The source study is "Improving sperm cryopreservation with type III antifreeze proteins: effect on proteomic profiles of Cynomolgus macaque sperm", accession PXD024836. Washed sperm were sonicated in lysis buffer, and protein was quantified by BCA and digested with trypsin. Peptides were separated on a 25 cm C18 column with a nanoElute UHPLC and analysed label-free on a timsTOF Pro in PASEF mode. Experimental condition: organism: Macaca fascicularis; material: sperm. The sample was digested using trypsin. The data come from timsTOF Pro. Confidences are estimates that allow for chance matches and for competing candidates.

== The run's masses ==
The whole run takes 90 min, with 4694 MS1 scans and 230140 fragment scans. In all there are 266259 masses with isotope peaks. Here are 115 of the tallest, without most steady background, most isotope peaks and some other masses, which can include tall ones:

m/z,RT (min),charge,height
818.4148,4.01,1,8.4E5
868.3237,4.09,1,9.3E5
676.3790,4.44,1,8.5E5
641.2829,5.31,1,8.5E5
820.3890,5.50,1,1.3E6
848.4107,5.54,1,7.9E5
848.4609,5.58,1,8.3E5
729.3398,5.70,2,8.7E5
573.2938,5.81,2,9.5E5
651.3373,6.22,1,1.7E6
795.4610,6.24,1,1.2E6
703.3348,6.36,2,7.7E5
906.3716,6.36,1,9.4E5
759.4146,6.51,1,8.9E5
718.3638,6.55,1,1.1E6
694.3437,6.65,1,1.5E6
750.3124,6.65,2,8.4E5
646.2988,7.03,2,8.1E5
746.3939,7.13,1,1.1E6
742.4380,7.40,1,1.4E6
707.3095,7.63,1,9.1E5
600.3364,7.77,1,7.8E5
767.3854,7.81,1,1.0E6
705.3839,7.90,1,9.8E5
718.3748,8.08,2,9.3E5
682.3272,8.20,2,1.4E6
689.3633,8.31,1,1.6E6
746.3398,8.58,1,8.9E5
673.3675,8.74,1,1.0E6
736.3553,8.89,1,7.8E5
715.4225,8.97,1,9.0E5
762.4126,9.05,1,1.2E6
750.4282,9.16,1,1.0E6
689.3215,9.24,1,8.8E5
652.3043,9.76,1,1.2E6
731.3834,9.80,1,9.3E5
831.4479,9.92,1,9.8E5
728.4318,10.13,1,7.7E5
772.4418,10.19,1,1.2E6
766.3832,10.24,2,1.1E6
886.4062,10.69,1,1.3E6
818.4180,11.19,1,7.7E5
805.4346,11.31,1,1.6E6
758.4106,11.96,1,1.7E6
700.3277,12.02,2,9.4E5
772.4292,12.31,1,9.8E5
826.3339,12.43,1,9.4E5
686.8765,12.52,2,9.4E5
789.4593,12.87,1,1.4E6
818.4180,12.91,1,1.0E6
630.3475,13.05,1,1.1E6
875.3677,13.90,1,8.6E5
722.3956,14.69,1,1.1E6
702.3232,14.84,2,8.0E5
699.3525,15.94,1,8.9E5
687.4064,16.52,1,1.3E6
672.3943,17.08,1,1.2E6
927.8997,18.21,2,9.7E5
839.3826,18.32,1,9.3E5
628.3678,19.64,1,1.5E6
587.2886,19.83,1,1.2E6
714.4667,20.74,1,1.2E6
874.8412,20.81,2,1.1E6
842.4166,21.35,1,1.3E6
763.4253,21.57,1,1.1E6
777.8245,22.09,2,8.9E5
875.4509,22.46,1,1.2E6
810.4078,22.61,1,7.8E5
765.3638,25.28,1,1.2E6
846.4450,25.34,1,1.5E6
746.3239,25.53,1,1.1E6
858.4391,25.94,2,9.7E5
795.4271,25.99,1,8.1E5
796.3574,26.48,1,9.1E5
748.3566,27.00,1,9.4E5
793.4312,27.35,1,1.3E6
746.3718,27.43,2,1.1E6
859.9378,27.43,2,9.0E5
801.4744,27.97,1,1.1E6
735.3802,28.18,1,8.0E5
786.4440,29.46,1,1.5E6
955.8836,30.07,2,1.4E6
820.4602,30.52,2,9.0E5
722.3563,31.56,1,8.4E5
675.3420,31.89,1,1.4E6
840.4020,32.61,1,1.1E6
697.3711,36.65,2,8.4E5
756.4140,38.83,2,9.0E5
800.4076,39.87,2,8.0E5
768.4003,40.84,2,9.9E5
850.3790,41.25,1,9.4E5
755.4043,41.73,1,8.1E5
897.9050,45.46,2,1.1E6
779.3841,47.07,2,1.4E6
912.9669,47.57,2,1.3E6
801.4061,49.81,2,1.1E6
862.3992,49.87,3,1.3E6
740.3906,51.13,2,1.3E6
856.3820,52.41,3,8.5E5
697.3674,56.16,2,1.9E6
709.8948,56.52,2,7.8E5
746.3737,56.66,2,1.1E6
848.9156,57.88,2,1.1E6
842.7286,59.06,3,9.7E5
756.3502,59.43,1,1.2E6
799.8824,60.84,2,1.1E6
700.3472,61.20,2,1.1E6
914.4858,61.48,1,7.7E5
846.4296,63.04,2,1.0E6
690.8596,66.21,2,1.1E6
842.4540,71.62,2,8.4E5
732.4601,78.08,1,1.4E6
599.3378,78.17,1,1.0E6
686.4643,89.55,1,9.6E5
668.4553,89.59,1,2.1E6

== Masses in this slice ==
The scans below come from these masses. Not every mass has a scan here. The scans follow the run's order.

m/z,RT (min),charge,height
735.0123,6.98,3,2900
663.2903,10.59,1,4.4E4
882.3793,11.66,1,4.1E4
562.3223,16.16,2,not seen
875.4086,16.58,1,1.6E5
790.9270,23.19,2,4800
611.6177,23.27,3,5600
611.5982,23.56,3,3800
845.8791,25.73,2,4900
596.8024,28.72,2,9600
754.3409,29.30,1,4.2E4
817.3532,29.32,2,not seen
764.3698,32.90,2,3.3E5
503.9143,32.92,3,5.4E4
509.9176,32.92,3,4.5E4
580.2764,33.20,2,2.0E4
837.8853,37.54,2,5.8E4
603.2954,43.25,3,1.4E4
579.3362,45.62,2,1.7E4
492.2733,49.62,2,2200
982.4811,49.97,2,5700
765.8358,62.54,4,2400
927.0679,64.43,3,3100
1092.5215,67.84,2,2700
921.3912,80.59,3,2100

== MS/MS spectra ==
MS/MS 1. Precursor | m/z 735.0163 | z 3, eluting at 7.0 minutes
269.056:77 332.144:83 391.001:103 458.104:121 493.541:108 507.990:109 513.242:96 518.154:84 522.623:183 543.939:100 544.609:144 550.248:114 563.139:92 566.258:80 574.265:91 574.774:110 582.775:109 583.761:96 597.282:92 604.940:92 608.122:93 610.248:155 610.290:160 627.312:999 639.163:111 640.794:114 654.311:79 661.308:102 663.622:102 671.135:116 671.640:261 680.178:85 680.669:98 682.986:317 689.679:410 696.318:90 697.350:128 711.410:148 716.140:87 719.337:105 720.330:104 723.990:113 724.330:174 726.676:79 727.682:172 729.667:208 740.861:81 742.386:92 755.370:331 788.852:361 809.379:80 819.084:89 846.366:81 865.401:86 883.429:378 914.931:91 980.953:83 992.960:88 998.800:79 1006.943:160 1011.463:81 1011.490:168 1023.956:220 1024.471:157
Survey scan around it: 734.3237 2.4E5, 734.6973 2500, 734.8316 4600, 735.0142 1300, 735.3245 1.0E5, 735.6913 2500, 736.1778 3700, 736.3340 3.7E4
Fragment ions: 627.312 y6+ | 755.370 y7+ +Q | 883.429 y8+ +Q | 1011.490 y9+ +Q | 574.774 y10++ +H | 1023.956 y18++ | 724.330 b7+ | 788.852 b14++ | 513.242 y5-NH3+ | 610.290 y6-NH3+ | 566.258 y10-NH3++ | 914.931 y16-NH3++
Proposed peptide: GVSNTQHSIMHQQQPGNSPR
Reliability: highly likely

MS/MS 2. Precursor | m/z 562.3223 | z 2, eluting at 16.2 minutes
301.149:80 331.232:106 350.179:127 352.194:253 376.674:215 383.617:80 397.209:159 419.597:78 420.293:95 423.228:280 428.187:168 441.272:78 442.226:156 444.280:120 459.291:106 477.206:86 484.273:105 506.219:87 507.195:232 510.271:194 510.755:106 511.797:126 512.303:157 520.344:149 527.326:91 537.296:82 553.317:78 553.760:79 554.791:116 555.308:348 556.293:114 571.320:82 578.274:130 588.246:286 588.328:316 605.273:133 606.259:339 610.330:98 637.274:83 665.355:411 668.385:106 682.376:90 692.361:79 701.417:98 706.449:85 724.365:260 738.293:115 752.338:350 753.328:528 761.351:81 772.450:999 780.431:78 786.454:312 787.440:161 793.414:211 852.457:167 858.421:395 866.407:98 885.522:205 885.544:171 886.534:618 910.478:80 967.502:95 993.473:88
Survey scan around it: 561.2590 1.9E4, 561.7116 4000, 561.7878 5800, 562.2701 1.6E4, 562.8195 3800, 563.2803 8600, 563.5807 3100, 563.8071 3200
Fragment ions: 331.232 y3+ +IAK | 459.291 y4+ +Q | 588.328 y5+ +E | 701.417 y6+ +L | 772.450 y7+ +A | 885.544 y8+ +I | 511.797 y9++ +H | 352.194 b3+ +THI | 423.228 b4+ +A | 665.355 b6+ +LE | 793.414 b7+ +Q | 397.209 b7++ | 553.317 p-H2O++ | 442.226 ALEQ internal | 484.273 LEQI internal | 512.303 y9++ iso1
Proposed peptide: THIALEQIAK
Reliability: almost certain

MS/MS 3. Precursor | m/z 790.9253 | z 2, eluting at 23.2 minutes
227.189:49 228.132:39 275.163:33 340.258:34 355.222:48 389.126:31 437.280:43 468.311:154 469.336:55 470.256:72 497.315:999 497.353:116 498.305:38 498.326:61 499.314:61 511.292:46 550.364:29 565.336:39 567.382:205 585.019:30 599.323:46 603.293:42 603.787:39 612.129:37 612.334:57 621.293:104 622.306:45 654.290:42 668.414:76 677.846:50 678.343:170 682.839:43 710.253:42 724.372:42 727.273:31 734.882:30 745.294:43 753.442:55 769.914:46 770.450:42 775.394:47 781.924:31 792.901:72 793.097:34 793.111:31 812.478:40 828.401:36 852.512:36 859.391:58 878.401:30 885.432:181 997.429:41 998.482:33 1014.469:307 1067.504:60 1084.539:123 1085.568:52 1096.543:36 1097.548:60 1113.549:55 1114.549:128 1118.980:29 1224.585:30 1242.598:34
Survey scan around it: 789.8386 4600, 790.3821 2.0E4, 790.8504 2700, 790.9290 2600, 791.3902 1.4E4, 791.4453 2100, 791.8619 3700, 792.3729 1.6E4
Fragment ions: 497.315 y4+ | 612.334 y5+ +D | 885.432 y8+ +GSE | 1014.469 y9+ +E | 1113.549 y10+ +V | 677.846 y12++ +IQ | 340.258 b3+ +LLI | 468.311 b4+ +Q | 567.382 b5+ +V | 753.442 b7+ +EG | 1084.539 b10+ +SED | 1224.585 y11-NH3+ | 1067.504 b10-NH3+ | 781.924 p-H2O++ | 228.132 QV internal | 389.126 GSED internal | 470.256 IQVE internal
Proposed peptide: LLIQVEGSEDPPKR
Reliability: almost certain

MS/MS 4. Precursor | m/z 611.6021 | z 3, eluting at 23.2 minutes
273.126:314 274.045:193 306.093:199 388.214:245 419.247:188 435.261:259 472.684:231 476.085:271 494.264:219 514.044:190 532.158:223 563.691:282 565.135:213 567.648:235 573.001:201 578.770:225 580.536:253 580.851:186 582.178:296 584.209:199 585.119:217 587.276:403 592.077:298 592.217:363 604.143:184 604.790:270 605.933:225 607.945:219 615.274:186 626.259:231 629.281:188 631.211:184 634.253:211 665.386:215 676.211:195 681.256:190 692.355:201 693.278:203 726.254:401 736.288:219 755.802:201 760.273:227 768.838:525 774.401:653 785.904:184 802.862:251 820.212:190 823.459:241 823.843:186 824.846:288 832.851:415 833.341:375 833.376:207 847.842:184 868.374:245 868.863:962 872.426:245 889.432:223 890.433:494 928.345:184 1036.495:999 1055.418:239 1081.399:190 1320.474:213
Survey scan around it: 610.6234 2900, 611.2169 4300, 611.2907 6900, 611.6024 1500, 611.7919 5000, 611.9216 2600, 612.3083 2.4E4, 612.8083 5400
Fragment ions: 774.401 y6+ | 889.432 y7+ +D | 1036.495 y8+ +F | 587.276 y9++ +H | 832.851 y13++ | 868.374 y14++ +A | 472.684 b8++ | 578.770 y9-NH3++ | 823.843 y13-H2O++ | 605.933 p-NH3+++
Proposed peptide: PAEMC(+57.02)AHFDNDEIKR
Reliability: more likely than not

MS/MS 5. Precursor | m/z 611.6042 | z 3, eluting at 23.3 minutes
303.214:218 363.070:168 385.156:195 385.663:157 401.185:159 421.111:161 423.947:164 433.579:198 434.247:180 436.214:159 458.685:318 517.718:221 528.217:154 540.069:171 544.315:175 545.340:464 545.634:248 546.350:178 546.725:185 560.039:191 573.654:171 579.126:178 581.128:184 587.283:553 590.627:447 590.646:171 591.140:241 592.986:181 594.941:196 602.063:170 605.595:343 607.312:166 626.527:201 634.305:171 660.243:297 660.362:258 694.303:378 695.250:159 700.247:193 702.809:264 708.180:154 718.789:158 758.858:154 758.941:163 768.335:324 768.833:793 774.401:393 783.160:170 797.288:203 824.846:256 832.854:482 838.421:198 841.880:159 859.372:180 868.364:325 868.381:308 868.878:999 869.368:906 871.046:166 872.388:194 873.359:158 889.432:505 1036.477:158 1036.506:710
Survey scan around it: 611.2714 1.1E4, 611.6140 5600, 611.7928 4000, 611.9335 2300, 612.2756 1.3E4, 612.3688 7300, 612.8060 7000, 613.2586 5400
Fragment ions: 303.214 y2+ +KR | 545.340 y4+ +EI | 660.362 y5+ +D | 774.401 y6+ +N | 889.432 y7+ +D | 1036.506 y8+ +F | 587.283 y9++ +H | 702.809 y11++ +C(+57.02)A | 768.335 y12++ +M | 832.854 y13++ +E | 868.381 y14++ +A | 660.243 b6+ | 797.288 b7+ +H | 872.388 y7-NH3+ | 436.214 y7-H2O++ | 694.303 y11-NH3++ | 859.372 y14-H2O++ | 700.247 b12-H2O++ | 605.595 p-H2O+++
Proposed peptide: PAEMC(+57.02)AHFDNDEIKR
Reliability: almost certain

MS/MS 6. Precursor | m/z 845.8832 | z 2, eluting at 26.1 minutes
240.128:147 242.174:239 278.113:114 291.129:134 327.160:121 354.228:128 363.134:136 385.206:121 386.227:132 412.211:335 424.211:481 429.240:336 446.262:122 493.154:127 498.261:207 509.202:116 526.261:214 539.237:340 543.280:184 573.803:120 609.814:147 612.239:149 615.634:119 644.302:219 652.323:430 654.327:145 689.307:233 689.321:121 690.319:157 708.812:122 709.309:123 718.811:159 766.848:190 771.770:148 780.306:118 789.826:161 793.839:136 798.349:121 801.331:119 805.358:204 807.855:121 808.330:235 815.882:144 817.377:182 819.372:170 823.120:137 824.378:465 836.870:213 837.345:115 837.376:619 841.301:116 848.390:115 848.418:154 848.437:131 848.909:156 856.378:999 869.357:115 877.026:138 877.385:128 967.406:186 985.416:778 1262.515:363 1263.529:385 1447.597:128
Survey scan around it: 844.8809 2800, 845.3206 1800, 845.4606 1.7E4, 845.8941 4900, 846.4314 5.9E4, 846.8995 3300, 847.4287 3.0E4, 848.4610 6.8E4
Fragment ions: 424.211 y3+ +NYK | 539.237 y4+ +D | 652.323 y5+ +I | 856.378 y7+ +GM(+15.99) | 985.416 y8+ +E | 1262.515 y10+ +NY | 766.848 y12++ +VK(+43.01) | 429.240 b4+ | 543.280 b5+ +N | 967.406 y8-H2O+ | 708.812 y11-NH3++ | 240.128 b3-H2O+ | 412.211 b4-NH3+ | 526.261 b5-NH3+ | 689.321 b6-NH3+ | 817.377 b7-H2O+ | 836.870 p-H2O++ | 837.376 p-NH3++ | 709.309 y11-NH3++ iso1 | 1263.529 y10+ iso1
Proposed peptide: ASVK(+43.01)NYEGM(+15.99)IDNYK
Reliability: highly likely

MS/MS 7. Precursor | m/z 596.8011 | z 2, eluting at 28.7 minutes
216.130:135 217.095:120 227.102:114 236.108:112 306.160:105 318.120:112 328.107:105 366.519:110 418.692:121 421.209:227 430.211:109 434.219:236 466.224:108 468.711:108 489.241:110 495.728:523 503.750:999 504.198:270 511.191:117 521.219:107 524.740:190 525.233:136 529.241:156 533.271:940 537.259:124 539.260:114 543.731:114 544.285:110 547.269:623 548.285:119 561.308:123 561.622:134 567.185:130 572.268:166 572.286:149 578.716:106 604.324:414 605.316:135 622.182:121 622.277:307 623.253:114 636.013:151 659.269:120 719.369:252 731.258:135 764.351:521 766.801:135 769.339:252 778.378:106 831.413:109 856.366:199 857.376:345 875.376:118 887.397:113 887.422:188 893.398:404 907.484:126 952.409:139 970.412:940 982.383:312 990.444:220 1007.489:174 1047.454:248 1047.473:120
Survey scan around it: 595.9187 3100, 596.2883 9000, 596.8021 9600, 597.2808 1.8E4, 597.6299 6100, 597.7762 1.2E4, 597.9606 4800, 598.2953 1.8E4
Fragment ions: nothing assigned
Proposed peptide: unidentified

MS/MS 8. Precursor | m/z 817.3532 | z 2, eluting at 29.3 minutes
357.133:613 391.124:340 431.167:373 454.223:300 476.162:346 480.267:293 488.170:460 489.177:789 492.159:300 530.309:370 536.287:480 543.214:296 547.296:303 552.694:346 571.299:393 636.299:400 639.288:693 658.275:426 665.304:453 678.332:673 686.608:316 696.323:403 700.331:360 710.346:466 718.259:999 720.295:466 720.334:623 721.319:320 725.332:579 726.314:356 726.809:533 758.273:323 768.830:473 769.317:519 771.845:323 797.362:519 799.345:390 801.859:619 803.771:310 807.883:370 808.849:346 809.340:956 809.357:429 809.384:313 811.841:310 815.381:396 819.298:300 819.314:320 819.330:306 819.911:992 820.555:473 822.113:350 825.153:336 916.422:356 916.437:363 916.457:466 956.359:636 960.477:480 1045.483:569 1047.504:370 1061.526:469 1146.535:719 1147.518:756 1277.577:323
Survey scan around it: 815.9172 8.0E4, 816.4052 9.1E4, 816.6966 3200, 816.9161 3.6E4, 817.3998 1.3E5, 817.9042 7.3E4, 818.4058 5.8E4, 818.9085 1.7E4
Fragment ions: 547.296 y4+ | 678.332 y5+ +M | 815.381 y6+ +H | 916.457 y7+ +T | 1045.483 y8+ +E | 1146.535 y9+ +T | 1277.577 y10+ +M | 639.288 y10++ | 725.332 y12++ +GD | 768.830 y13++ +S | 357.133 b4+ | 488.170 b5+ +M | 718.259 b7+ +TE | 819.314 b8+ +T | 956.359 b9+ +H | 808.849 p-NH3++ | 391.124 SGDM internal | 809.357 p-NH3++ iso1
Proposed peptide: PSGDMTETHMLC(+57.02)VR
Reliability: almost certain

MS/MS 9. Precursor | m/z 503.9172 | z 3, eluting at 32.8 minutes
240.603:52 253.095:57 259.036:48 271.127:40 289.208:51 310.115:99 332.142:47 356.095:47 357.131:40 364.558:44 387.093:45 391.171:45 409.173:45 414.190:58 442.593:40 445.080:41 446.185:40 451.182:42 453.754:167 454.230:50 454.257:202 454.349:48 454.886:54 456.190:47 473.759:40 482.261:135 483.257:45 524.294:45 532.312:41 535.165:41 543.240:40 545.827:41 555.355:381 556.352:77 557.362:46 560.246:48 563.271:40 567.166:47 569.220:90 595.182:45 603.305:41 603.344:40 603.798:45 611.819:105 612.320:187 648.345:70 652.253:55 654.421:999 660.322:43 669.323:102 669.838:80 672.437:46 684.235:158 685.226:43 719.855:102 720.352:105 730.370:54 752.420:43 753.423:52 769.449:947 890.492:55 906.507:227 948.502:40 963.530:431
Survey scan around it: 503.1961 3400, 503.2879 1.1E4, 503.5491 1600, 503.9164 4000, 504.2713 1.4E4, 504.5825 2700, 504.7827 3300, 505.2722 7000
Fragment ions: 555.355 y5+ | 654.421 y6+ +V | 769.449 y7+ +D | 906.507 y8+ +H | 453.754 y8++ | 963.530 y9+ +G | 482.261 y9++ | 611.819 y11++ +C(+57.02)V | 669.323 y12++ +D | 719.855 y13++ +T | 752.420 y7-NH3+ | 473.759 y9-NH3++ | 603.305 y11-NH3++ | 660.322 y12-H2O++ | 720.352 y13++ iso1
Proposed peptide: ATDC(+57.02)VGHDVAT(-18.01)LLR
Reliability: highly likely

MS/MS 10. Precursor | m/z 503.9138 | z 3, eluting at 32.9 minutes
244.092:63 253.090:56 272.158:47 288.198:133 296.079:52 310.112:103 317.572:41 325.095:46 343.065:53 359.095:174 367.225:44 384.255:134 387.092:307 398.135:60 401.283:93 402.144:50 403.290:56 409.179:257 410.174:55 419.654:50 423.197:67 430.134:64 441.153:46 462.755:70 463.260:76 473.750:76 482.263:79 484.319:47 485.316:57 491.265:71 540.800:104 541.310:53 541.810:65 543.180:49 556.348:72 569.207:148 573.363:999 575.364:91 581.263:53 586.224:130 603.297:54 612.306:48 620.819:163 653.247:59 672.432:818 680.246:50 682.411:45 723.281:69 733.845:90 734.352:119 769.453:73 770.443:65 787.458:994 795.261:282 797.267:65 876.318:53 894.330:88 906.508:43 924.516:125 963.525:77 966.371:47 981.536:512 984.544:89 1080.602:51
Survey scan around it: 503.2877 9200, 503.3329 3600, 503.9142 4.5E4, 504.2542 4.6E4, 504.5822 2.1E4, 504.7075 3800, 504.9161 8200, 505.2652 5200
Fragment ions: 288.198 y2+ +LR | 401.283 y3+ +L | 573.363 y5+ +AT | 672.432 y6+ +V | 787.458 y7+ +D | 924.516 y8+ +H | 981.536 y9+ +G | 1080.602 y10+ +V | 540.800 y10++ | 620.819 y11++ +C(+57.02) | 430.134 b4+ | 586.224 b6+ +VG | 723.281 b7+ +H | 419.654 b8++ +D | 384.255 y3-NH3+ | 484.319 y4-H2O+ | 769.453 y7-H2O+ | 906.508 y8-H2O+ | 963.525 y9-H2O+ | 482.263 y9-H2O++ | 612.306 y11-NH3++ | 253.090 HD internal | 272.158 VAT internal | 310.112 GHD internal | 359.095 T(-18.01)DC(+57.02) internal | 409.179 VGHD internal | 423.197 HDVA internal
Proposed peptide: AT(-18.01)DC(+57.02)VGHDVATLLR
Reliability: about even
Alternative assignments: ATD(-18.01)C(+57.02)VGHDVATLLR - less likely

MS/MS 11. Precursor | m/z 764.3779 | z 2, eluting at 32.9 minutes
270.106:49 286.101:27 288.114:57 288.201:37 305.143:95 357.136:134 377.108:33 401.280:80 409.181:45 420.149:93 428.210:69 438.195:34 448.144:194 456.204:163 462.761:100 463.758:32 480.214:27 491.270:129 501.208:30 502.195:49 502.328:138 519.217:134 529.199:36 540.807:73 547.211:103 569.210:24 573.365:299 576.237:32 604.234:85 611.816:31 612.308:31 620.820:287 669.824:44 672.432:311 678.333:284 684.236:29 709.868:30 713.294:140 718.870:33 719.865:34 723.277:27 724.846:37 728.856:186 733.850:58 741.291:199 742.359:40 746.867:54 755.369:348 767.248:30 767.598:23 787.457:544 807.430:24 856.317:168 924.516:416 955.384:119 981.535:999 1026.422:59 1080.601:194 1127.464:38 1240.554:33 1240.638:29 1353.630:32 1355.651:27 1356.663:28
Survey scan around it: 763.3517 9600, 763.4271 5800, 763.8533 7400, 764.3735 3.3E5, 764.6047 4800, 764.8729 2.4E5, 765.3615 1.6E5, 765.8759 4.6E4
Relative to scan 9, the neutral mass is about 18.01 Da heavier. Moved by the same mass, divided by the ion's charge: that scan's y5+ to 573.365, y6+ to 672.432, y7+ to 787.457, y8+ to 924.516, y8++ to 462.761.
Fragment ions: 288.201 y2+ +LR | 401.280 y3+ +L | 502.328 y4+ +T | 573.365 y5+ +A | 672.432 y6+ +V | 787.457 y7+ +D | 924.516 y8+ +H | 462.761 y8++ | 981.535 y9+ +G | 491.270 y9++ | 1080.601 y10+ +V | 540.807 y10++ | 1240.638 y11+ +C(+57.02) | 620.820 y11++ | 1355.651 y12+ +D | 678.333 y12++ | 728.856 y13++ +T | 288.114 b3+ +ATD | 448.144 b4+ +C(+57.02) | 547.211 b5+ +V | 604.234 b6+ +G | 741.291 b7+ +H | 856.317 b8+ +D | 955.384 b9+ +V | 1026.422 b10+ +A | 1127.464 b11+ +T | 1240.554 b12+ +L | 1353.630 b13+ +L | 611.816 y11-H2O++ | 612.308 y11-NH3++ | 669.824 y12-NH3++ | 270.106 b3-H2O+ | 529.199 b5-H2O+ | 723.277 b7-H2O+ | 420.149 a4+ | 519.217 a5+ | 576.237 a6+ | 713.294 a7+ | 755.369 p-H2O++ | 377.108 TDC(+57.02) internal | 409.181 VGHD internal | 1356.663 y12+ iso1
Proposed peptide: ATDC(+57.02)VGHDVATLLR
Reliability: almost certain

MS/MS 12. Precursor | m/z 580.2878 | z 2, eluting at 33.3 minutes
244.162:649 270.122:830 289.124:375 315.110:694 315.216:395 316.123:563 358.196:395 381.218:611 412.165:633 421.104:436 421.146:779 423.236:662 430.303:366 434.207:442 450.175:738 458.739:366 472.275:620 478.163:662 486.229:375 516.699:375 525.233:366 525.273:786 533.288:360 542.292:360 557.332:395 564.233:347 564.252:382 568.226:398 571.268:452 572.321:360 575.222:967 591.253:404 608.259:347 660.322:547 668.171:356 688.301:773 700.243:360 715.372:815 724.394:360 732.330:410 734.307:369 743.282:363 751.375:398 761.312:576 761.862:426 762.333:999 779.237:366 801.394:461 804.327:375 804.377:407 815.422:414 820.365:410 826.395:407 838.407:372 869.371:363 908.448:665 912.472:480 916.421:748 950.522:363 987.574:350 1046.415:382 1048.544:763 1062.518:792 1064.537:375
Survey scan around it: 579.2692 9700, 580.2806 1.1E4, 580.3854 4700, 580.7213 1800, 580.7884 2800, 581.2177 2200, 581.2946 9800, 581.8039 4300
Fragment ions: 244.162 y2+ +PK | 472.275 y4+ +LD | 908.448 y7+ +C(+57.02)YL | 1062.518 y9+ +GP | 412.165 b4+ | 575.222 b5+ +Y | 688.301 b6+ +L | 801.394 b7+ +L | 916.421 b8+ +D
Proposed peptide: PGPC(+57.02)YLLDPK
Reliability: almost certain

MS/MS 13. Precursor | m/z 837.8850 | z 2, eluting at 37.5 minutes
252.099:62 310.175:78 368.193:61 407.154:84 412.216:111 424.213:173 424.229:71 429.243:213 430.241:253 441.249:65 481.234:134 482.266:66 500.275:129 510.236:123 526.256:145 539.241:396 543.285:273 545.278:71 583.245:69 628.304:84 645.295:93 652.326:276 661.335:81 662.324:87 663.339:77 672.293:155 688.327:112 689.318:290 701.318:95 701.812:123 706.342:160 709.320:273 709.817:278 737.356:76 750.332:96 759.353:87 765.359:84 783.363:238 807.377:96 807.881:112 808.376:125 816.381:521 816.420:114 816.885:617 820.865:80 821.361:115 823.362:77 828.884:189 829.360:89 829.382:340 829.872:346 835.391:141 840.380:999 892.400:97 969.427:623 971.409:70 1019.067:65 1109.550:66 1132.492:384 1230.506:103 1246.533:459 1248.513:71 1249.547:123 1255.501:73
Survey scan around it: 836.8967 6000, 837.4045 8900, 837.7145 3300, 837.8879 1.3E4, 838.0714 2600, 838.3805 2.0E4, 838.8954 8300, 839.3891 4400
Relative to scan 6, the neutral mass is about 16.00 Da lighter. The peaks in common include scan 6's b4+, b5+, y3+, y4+ and y5+. Shifted by that mass: that scan's y7+ to 840.380, y8+ to 969.427, y10+ to 1246.533.
Fragment ions: 310.175 y2+ +YK | 424.213 y3+ +N | 539.241 y4+ +D | 652.326 y5+ +I | 783.363 y6+ +M | 840.380 y7+ +G | 969.427 y8+ +E | 1132.492 y9+ +Y | 1246.533 y10+ +N | 709.320 y11++ +K(+43.01) | 429.243 b4+ | 543.285 b5+ +N | 706.342 b6+ +Y | 835.391 b7+ +E | 892.400 b8+ +G | 765.359 y6-H2O+ | 823.362 y7-NH3+ | 750.332 y12-NH3++ | 412.216 b4-NH3+ | 526.256 b5-NH3+ | 689.318 b6-NH3+ | 828.884 p-H2O++ | 829.382 p-NH3++ | 407.154 NYE internal | 709.817 y11++ iso1
Proposed peptide: ASVK(+43.01)NYEGMIDNYK
Reliability: highly likely

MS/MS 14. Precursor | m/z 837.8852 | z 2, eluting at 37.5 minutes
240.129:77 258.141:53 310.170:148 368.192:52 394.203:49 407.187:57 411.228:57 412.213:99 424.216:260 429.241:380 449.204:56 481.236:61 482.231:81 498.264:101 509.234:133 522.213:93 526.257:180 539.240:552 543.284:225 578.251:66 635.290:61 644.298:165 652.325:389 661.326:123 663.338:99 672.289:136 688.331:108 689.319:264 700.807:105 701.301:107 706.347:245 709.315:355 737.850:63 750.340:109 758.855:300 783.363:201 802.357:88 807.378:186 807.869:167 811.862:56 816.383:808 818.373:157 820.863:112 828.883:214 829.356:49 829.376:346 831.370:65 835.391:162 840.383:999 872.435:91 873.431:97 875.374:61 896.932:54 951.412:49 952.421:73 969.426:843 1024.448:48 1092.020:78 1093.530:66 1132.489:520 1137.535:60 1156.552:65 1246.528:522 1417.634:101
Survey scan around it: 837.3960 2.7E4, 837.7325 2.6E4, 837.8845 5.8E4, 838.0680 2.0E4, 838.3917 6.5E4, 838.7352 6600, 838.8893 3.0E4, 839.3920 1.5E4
Same precursor as scan 13 and at about the same time. The peaks in common include scan 13's y4+, y5+, y6+, y7+, y8+, y9+, y10+ and y11++.
Fragment ions: 310.170 y2+ +YK | 424.216 y3+ +N | 539.240 y4+ +D | 652.325 y5+ +I | 783.363 y6+ +M | 840.383 y7+ +G | 969.426 y8+ +E | 1132.489 y9+ +Y | 1246.528 y10+ +N | 1417.634 y11+ +K(+43.01) | 709.315 y11++ | 758.855 y12++ +V | 802.357 y13++ +S | 258.141 b3+ +ASV | 429.241 b4+ +K(+43.01) | 543.284 b5+ +N | 706.347 b6+ +Y | 835.391 b7+ +E | 407.187 y3-NH3+ | 522.213 y4-NH3+ | 635.290 y5-NH3+ | 951.412 y8-H2O+ | 700.807 y11-NH3++ | 750.340 y12-NH3++ | 240.129 b3-H2O+ | 411.228 b4-H2O+ | 412.213 b4-NH3+ | 526.257 b5-NH3+ | 688.331 b6-H2O+ | 689.319 b6-NH3+ | 875.374 b8-NH3+ | 828.883 p-H2O++ | 829.376 p-NH3++ | 578.251 K(+43.01)NYE internal
Proposed peptide: ASVK(+43.01)NYEGMIDNYK
Reliability: highly likely

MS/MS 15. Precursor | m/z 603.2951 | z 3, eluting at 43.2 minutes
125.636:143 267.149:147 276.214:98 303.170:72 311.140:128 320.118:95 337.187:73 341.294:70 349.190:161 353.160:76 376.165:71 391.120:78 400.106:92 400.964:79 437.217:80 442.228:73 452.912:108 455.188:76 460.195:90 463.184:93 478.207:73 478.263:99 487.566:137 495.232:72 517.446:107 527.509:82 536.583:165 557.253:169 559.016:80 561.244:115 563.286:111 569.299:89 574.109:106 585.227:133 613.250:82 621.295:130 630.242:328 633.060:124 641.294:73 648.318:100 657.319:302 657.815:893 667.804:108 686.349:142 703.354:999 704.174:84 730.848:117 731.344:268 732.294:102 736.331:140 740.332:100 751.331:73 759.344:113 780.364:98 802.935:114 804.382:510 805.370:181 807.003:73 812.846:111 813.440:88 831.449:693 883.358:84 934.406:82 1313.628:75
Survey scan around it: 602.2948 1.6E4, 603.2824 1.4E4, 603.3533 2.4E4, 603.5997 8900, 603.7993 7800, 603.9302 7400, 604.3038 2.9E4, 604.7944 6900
Fragment ions: 703.354 y6+ | 831.449 y7+ +K | 1313.628 y11+ | 657.319 y11++ | 730.848 y12++ +F | 487.566 y12+++ | 804.382 y13++ +F | 813.440 y7-H2O+ | 320.118 FGD internal | 442.228 KPES internal | 460.195 ESDK internal | 557.253 PESDK internal
Proposed peptide: SLFFGDYFKPESDKK
Reliability: highly likely

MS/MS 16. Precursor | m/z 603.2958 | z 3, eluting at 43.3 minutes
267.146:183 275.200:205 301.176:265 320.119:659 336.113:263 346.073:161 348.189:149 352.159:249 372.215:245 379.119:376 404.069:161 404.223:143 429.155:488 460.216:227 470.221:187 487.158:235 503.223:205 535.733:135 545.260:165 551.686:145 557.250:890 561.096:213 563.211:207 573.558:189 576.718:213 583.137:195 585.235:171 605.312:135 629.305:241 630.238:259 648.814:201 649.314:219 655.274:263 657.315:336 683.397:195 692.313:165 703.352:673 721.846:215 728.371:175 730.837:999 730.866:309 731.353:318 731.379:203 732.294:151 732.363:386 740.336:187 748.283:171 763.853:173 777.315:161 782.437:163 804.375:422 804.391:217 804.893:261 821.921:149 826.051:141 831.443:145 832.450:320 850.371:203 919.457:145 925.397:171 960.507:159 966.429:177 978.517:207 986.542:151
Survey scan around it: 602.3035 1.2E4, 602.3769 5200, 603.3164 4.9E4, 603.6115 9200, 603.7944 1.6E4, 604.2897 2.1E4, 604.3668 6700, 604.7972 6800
The same precursor as scan 15 and at about the same time. Recurring here: that scan's y6+, y7+, y11++, y12++ and y13++.
Fragment ions: 275.200 y2+ +KK | 703.352 y6+ | 831.443 y7+ +K | 978.517 y8+ +F | 657.315 y11++ +GDY | 730.866 y12++ +F | 804.391 y13++ +F | 348.189 b3+ +SLF | 372.215 y3-H2O+ | 960.507 y8-H2O+ | 648.814 y11-NH3++ | 721.846 y12-H2O++ | 649.314 y11-NH3++ iso1 | 804.893 y13++ iso1
Proposed peptide: SLFFGDYFKPESDKK
Reliability: highly likely

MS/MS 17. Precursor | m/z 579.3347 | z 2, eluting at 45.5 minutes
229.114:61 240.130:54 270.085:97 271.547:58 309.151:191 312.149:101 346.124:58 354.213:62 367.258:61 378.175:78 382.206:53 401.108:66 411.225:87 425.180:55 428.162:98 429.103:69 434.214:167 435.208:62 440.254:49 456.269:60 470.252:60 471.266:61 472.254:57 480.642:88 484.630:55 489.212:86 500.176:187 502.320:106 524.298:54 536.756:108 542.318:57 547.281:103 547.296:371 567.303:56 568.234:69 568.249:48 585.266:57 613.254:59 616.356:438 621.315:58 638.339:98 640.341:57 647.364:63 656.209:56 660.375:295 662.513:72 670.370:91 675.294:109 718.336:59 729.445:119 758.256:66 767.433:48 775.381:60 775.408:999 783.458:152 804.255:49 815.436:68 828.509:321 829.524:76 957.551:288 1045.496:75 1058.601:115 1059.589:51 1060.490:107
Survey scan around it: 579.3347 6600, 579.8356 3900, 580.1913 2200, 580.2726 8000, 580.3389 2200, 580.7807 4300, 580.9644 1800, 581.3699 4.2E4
Fragment ions: 502.320 y4+ | 616.356 y5+ +N | 729.445 y6+ +L | 828.509 y7+ +V | 957.551 y8+ +E | 1058.601 y9+ +T | 542.318 b5+ | 312.149 b3-H2O+ | 411.225 b4-H2O+ | 524.298 b5-H2O+ | 638.339 b6-H2O+
Proposed peptide: VTEVLNILEK
Reliability: almost certain

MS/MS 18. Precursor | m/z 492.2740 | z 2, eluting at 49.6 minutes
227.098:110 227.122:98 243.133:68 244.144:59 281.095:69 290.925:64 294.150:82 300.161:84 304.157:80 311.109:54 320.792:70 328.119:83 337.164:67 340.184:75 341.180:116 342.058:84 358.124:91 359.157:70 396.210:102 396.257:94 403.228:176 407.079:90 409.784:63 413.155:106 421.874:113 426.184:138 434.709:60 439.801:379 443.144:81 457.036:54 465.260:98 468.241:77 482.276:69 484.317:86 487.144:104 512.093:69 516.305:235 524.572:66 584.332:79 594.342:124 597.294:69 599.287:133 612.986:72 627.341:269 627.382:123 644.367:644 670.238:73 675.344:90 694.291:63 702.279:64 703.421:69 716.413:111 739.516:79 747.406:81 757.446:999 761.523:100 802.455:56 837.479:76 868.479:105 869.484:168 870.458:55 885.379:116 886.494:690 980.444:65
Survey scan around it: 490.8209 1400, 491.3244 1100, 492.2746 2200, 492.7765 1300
Fragment ions: 304.157 y2+ +ER | 403.228 y3+ +V | 516.305 y4+ +L | 644.367 y5+ +Q | 757.446 y6+ +L | 886.494 y7+ +E | 227.098 b2+ +PE | 340.184 b3+ +L | 468.241 b4+ +Q | 627.341 y5-NH3+ | 868.479 y7-H2O+ | 869.484 y7-NH3+ | 243.133 EL internal
Proposed peptide: PELQLVER
Reliability: almost certain

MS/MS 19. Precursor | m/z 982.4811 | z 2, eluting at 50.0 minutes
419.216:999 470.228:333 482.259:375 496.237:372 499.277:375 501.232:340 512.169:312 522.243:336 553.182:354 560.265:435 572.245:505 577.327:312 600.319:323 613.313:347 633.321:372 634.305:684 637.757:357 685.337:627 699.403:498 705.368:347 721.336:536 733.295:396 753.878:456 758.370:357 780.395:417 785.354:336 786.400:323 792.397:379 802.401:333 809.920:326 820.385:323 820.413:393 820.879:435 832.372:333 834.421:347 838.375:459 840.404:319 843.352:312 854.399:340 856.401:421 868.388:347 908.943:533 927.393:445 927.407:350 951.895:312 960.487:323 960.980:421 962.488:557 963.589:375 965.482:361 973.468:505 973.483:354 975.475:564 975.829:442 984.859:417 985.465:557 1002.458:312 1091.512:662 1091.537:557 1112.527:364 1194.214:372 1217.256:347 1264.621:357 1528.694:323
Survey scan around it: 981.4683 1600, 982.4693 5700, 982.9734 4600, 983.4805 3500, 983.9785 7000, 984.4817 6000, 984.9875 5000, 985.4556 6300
Fragment ions: 419.216 y4+ | 634.305 y6+ +SQ | 721.336 y7+ +S | 834.421 y8+ +I | 962.488 y9+ +Q | 1091.537 y10+ +E | 809.920 y15++ | 802.401 b7+ | 856.401 b8-NH3+ | 985.465 b9-NH3+ | 1112.527 b10-H2O+ | 613.313 b11-H2O++ | 1528.694 b14-NH3+ | 973.483 p-H2O++
Proposed peptide: MDVLK(+43.01)ATAEQISSQTGNK
Reliability: about even

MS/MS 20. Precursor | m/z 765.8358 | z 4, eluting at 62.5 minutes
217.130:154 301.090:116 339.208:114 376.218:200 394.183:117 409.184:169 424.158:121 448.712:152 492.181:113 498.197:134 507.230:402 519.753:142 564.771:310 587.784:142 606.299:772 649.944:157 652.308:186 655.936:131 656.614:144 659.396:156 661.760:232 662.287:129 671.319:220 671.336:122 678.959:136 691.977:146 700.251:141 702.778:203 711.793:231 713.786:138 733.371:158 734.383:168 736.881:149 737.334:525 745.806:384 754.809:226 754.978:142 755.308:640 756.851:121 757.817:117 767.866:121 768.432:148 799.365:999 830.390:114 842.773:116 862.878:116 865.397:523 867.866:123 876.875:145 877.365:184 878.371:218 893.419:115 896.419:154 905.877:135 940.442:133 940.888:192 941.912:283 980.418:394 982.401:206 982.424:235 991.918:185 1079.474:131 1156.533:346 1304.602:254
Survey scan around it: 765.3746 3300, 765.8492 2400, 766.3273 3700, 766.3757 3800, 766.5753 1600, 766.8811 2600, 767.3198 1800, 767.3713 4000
Fragment ions: 507.230 y4+ | 606.299 y5+ +V | 737.334 y6+ +M | 865.397 y7+ +Q | 980.418 y8+ +D | 1079.474 y9+ +V | 424.158 b4+ | 661.760 b12++ | 754.809 b14++ +VS | 876.875 b16++ +PF | 940.888 b17++ +Q | 767.866 y13-H2O++ | 702.778 b13-NH3++ | 745.806 b14-H2O++ | 867.866 b16-H2O++ | 982.424 b18-H2O++
Proposed peptide: GHNDEDSLTHTDVSPFQTVDQMVSNMR
Reliability: highly likely

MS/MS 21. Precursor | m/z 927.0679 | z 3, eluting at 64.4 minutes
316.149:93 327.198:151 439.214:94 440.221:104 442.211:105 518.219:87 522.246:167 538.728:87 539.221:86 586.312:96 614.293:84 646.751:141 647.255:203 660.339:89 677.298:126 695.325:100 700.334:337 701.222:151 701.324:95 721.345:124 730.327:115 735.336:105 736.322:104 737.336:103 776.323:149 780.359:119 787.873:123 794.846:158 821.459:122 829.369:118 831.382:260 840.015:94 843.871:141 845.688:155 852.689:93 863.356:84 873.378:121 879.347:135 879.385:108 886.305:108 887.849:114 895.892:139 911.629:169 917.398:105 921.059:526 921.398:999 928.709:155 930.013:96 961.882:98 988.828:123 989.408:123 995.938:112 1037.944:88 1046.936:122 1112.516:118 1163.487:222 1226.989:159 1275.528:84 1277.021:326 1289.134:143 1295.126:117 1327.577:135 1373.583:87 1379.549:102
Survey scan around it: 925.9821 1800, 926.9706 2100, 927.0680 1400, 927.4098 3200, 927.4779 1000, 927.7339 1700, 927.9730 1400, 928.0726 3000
Fragment ions: 700.334 y5+ | 829.369 y6+ +E | 989.408 y7+ +C(+57.02) | 538.728 y8++ +S | 646.751 y10++ +SE | 887.849 y14++ | 1226.989 y20++ | 327.198 b3+ +QVV | 787.873 b14++ | 895.892 b16++ +ES | 1373.583 y11-H2O+ | 879.347 y14-NH3++ | 1037.944 y17-NH3++ | 439.214 b4-NH3+ | 735.336 b13-H2O++ | 843.871 b15-NH3++ | 921.059 p-H2O+++ | 921.398 p-NH3+++ | 316.149 VSE internal | 647.255 y10++ iso1
Proposed peptide: QVVETMGLFHDMVSESC(+57.02)ESYFQR
Reliability: highly likely

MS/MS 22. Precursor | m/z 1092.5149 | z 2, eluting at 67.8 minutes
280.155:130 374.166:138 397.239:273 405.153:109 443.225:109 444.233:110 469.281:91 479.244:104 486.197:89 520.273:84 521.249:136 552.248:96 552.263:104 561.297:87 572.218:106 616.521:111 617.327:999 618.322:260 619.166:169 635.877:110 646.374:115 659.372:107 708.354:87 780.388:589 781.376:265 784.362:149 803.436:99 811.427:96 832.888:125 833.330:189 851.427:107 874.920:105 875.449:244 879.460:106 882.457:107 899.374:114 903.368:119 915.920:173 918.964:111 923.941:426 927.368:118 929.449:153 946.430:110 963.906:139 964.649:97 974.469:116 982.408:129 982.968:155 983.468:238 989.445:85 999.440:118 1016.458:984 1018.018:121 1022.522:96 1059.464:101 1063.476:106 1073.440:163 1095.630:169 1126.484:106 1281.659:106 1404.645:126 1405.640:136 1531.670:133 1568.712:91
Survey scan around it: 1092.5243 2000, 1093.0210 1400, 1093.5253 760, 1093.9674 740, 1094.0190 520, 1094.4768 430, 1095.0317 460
Fragment ions: 520.273 y5+ | 617.327 y6+ +P | 780.388 y7+ +Y | 879.460 y8+ +V | 1281.659 y12+ | 374.166 b4+ | 903.368 b9+ | 1016.458 b10+ +I | 1404.645 b14+ | 999.440 b10-NH3+ | 397.239 PSLV internal | 1405.640 b14+ iso1
Proposed peptide: TNSAENNTAITSTVYPSLVAM
Reliability: highly likely

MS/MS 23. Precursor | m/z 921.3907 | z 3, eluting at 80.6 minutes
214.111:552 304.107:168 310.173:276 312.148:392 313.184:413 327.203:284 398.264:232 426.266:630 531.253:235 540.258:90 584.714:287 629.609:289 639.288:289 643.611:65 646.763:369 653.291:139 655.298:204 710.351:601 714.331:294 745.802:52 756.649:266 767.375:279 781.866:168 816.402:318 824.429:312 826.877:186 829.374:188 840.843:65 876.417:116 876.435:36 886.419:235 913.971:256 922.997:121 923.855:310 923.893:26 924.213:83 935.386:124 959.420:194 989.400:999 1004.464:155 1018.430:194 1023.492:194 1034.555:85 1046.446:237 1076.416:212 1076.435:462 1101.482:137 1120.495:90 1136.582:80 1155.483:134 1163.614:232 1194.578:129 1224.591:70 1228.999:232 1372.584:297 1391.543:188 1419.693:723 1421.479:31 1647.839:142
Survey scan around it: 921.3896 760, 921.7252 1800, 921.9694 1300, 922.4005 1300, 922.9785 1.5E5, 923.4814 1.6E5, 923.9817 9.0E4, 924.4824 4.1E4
Against scan 21, the neutral mass is about 17.03 Da lighter. Shared peaks include scan 21's y6+, y7+ and y10++. Shifted by that mass: scan 21's b3+ to 310.173.
Fragment ions: 829.374 y6+ | 989.400 y7+ +C(+57.02) | 1076.435 y8+ +S | 646.763 y10++ +SE | 1046.446 y17++ | 310.173 b3+ +(-17.03)-QVV | 540.258 b5+ +ET | 653.291 b6-H2O+
Proposed peptide: (-17.03)-QVVETMGLFHDMVSESC(+57.02)ESYFQR
Reliability: highly likely

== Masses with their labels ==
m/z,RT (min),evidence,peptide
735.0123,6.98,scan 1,GVSNTQHSIMHQQQPGNSPR
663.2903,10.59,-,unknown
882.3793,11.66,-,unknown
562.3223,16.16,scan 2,THIALEQIAK
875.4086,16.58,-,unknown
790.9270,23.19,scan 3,LLIQVEGSEDPPKR
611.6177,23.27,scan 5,PAEMC(+57.02)AHFDNDEIKR
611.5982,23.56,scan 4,PAEMC(+57.02)AHFDNDEIKR (uncertain)
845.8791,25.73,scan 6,ASVK(+43.01)NYEGM(+15.99)IDNYK
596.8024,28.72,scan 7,unknown
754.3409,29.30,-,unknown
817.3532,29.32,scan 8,PSGDMTETHMLC(+57.02)VR
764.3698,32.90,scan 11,ATDC(+57.02)VGHDVATLLR
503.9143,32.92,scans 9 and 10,ATDC(+57.02)VGHDVAT(-18.01)LLR
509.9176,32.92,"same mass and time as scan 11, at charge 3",ATDC(+57.02)VGHDVATLLR
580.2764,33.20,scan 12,PGPC(+57.02)YLLDPK
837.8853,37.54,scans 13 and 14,ASVK(+43.01)NYEGMIDNYK
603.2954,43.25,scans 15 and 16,SLFFGDYFKPESDKK
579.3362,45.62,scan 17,VTEVLNILEK
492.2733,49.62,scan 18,PELQLVER
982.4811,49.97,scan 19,MDVLK(+43.01)ATAEQISSQTGNK (only a guess)
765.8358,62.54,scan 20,GHNDEDSLTHTDVSPFQTVDQMVSNMR
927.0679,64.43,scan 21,QVVETMGLFHDMVSESC(+57.02)ESYFQR
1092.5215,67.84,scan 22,TNSAENNTAITSTVYPSLVAM
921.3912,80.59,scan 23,(-17.03)-QVVETMGLFHDMVSESC(+57.02)ESYFQR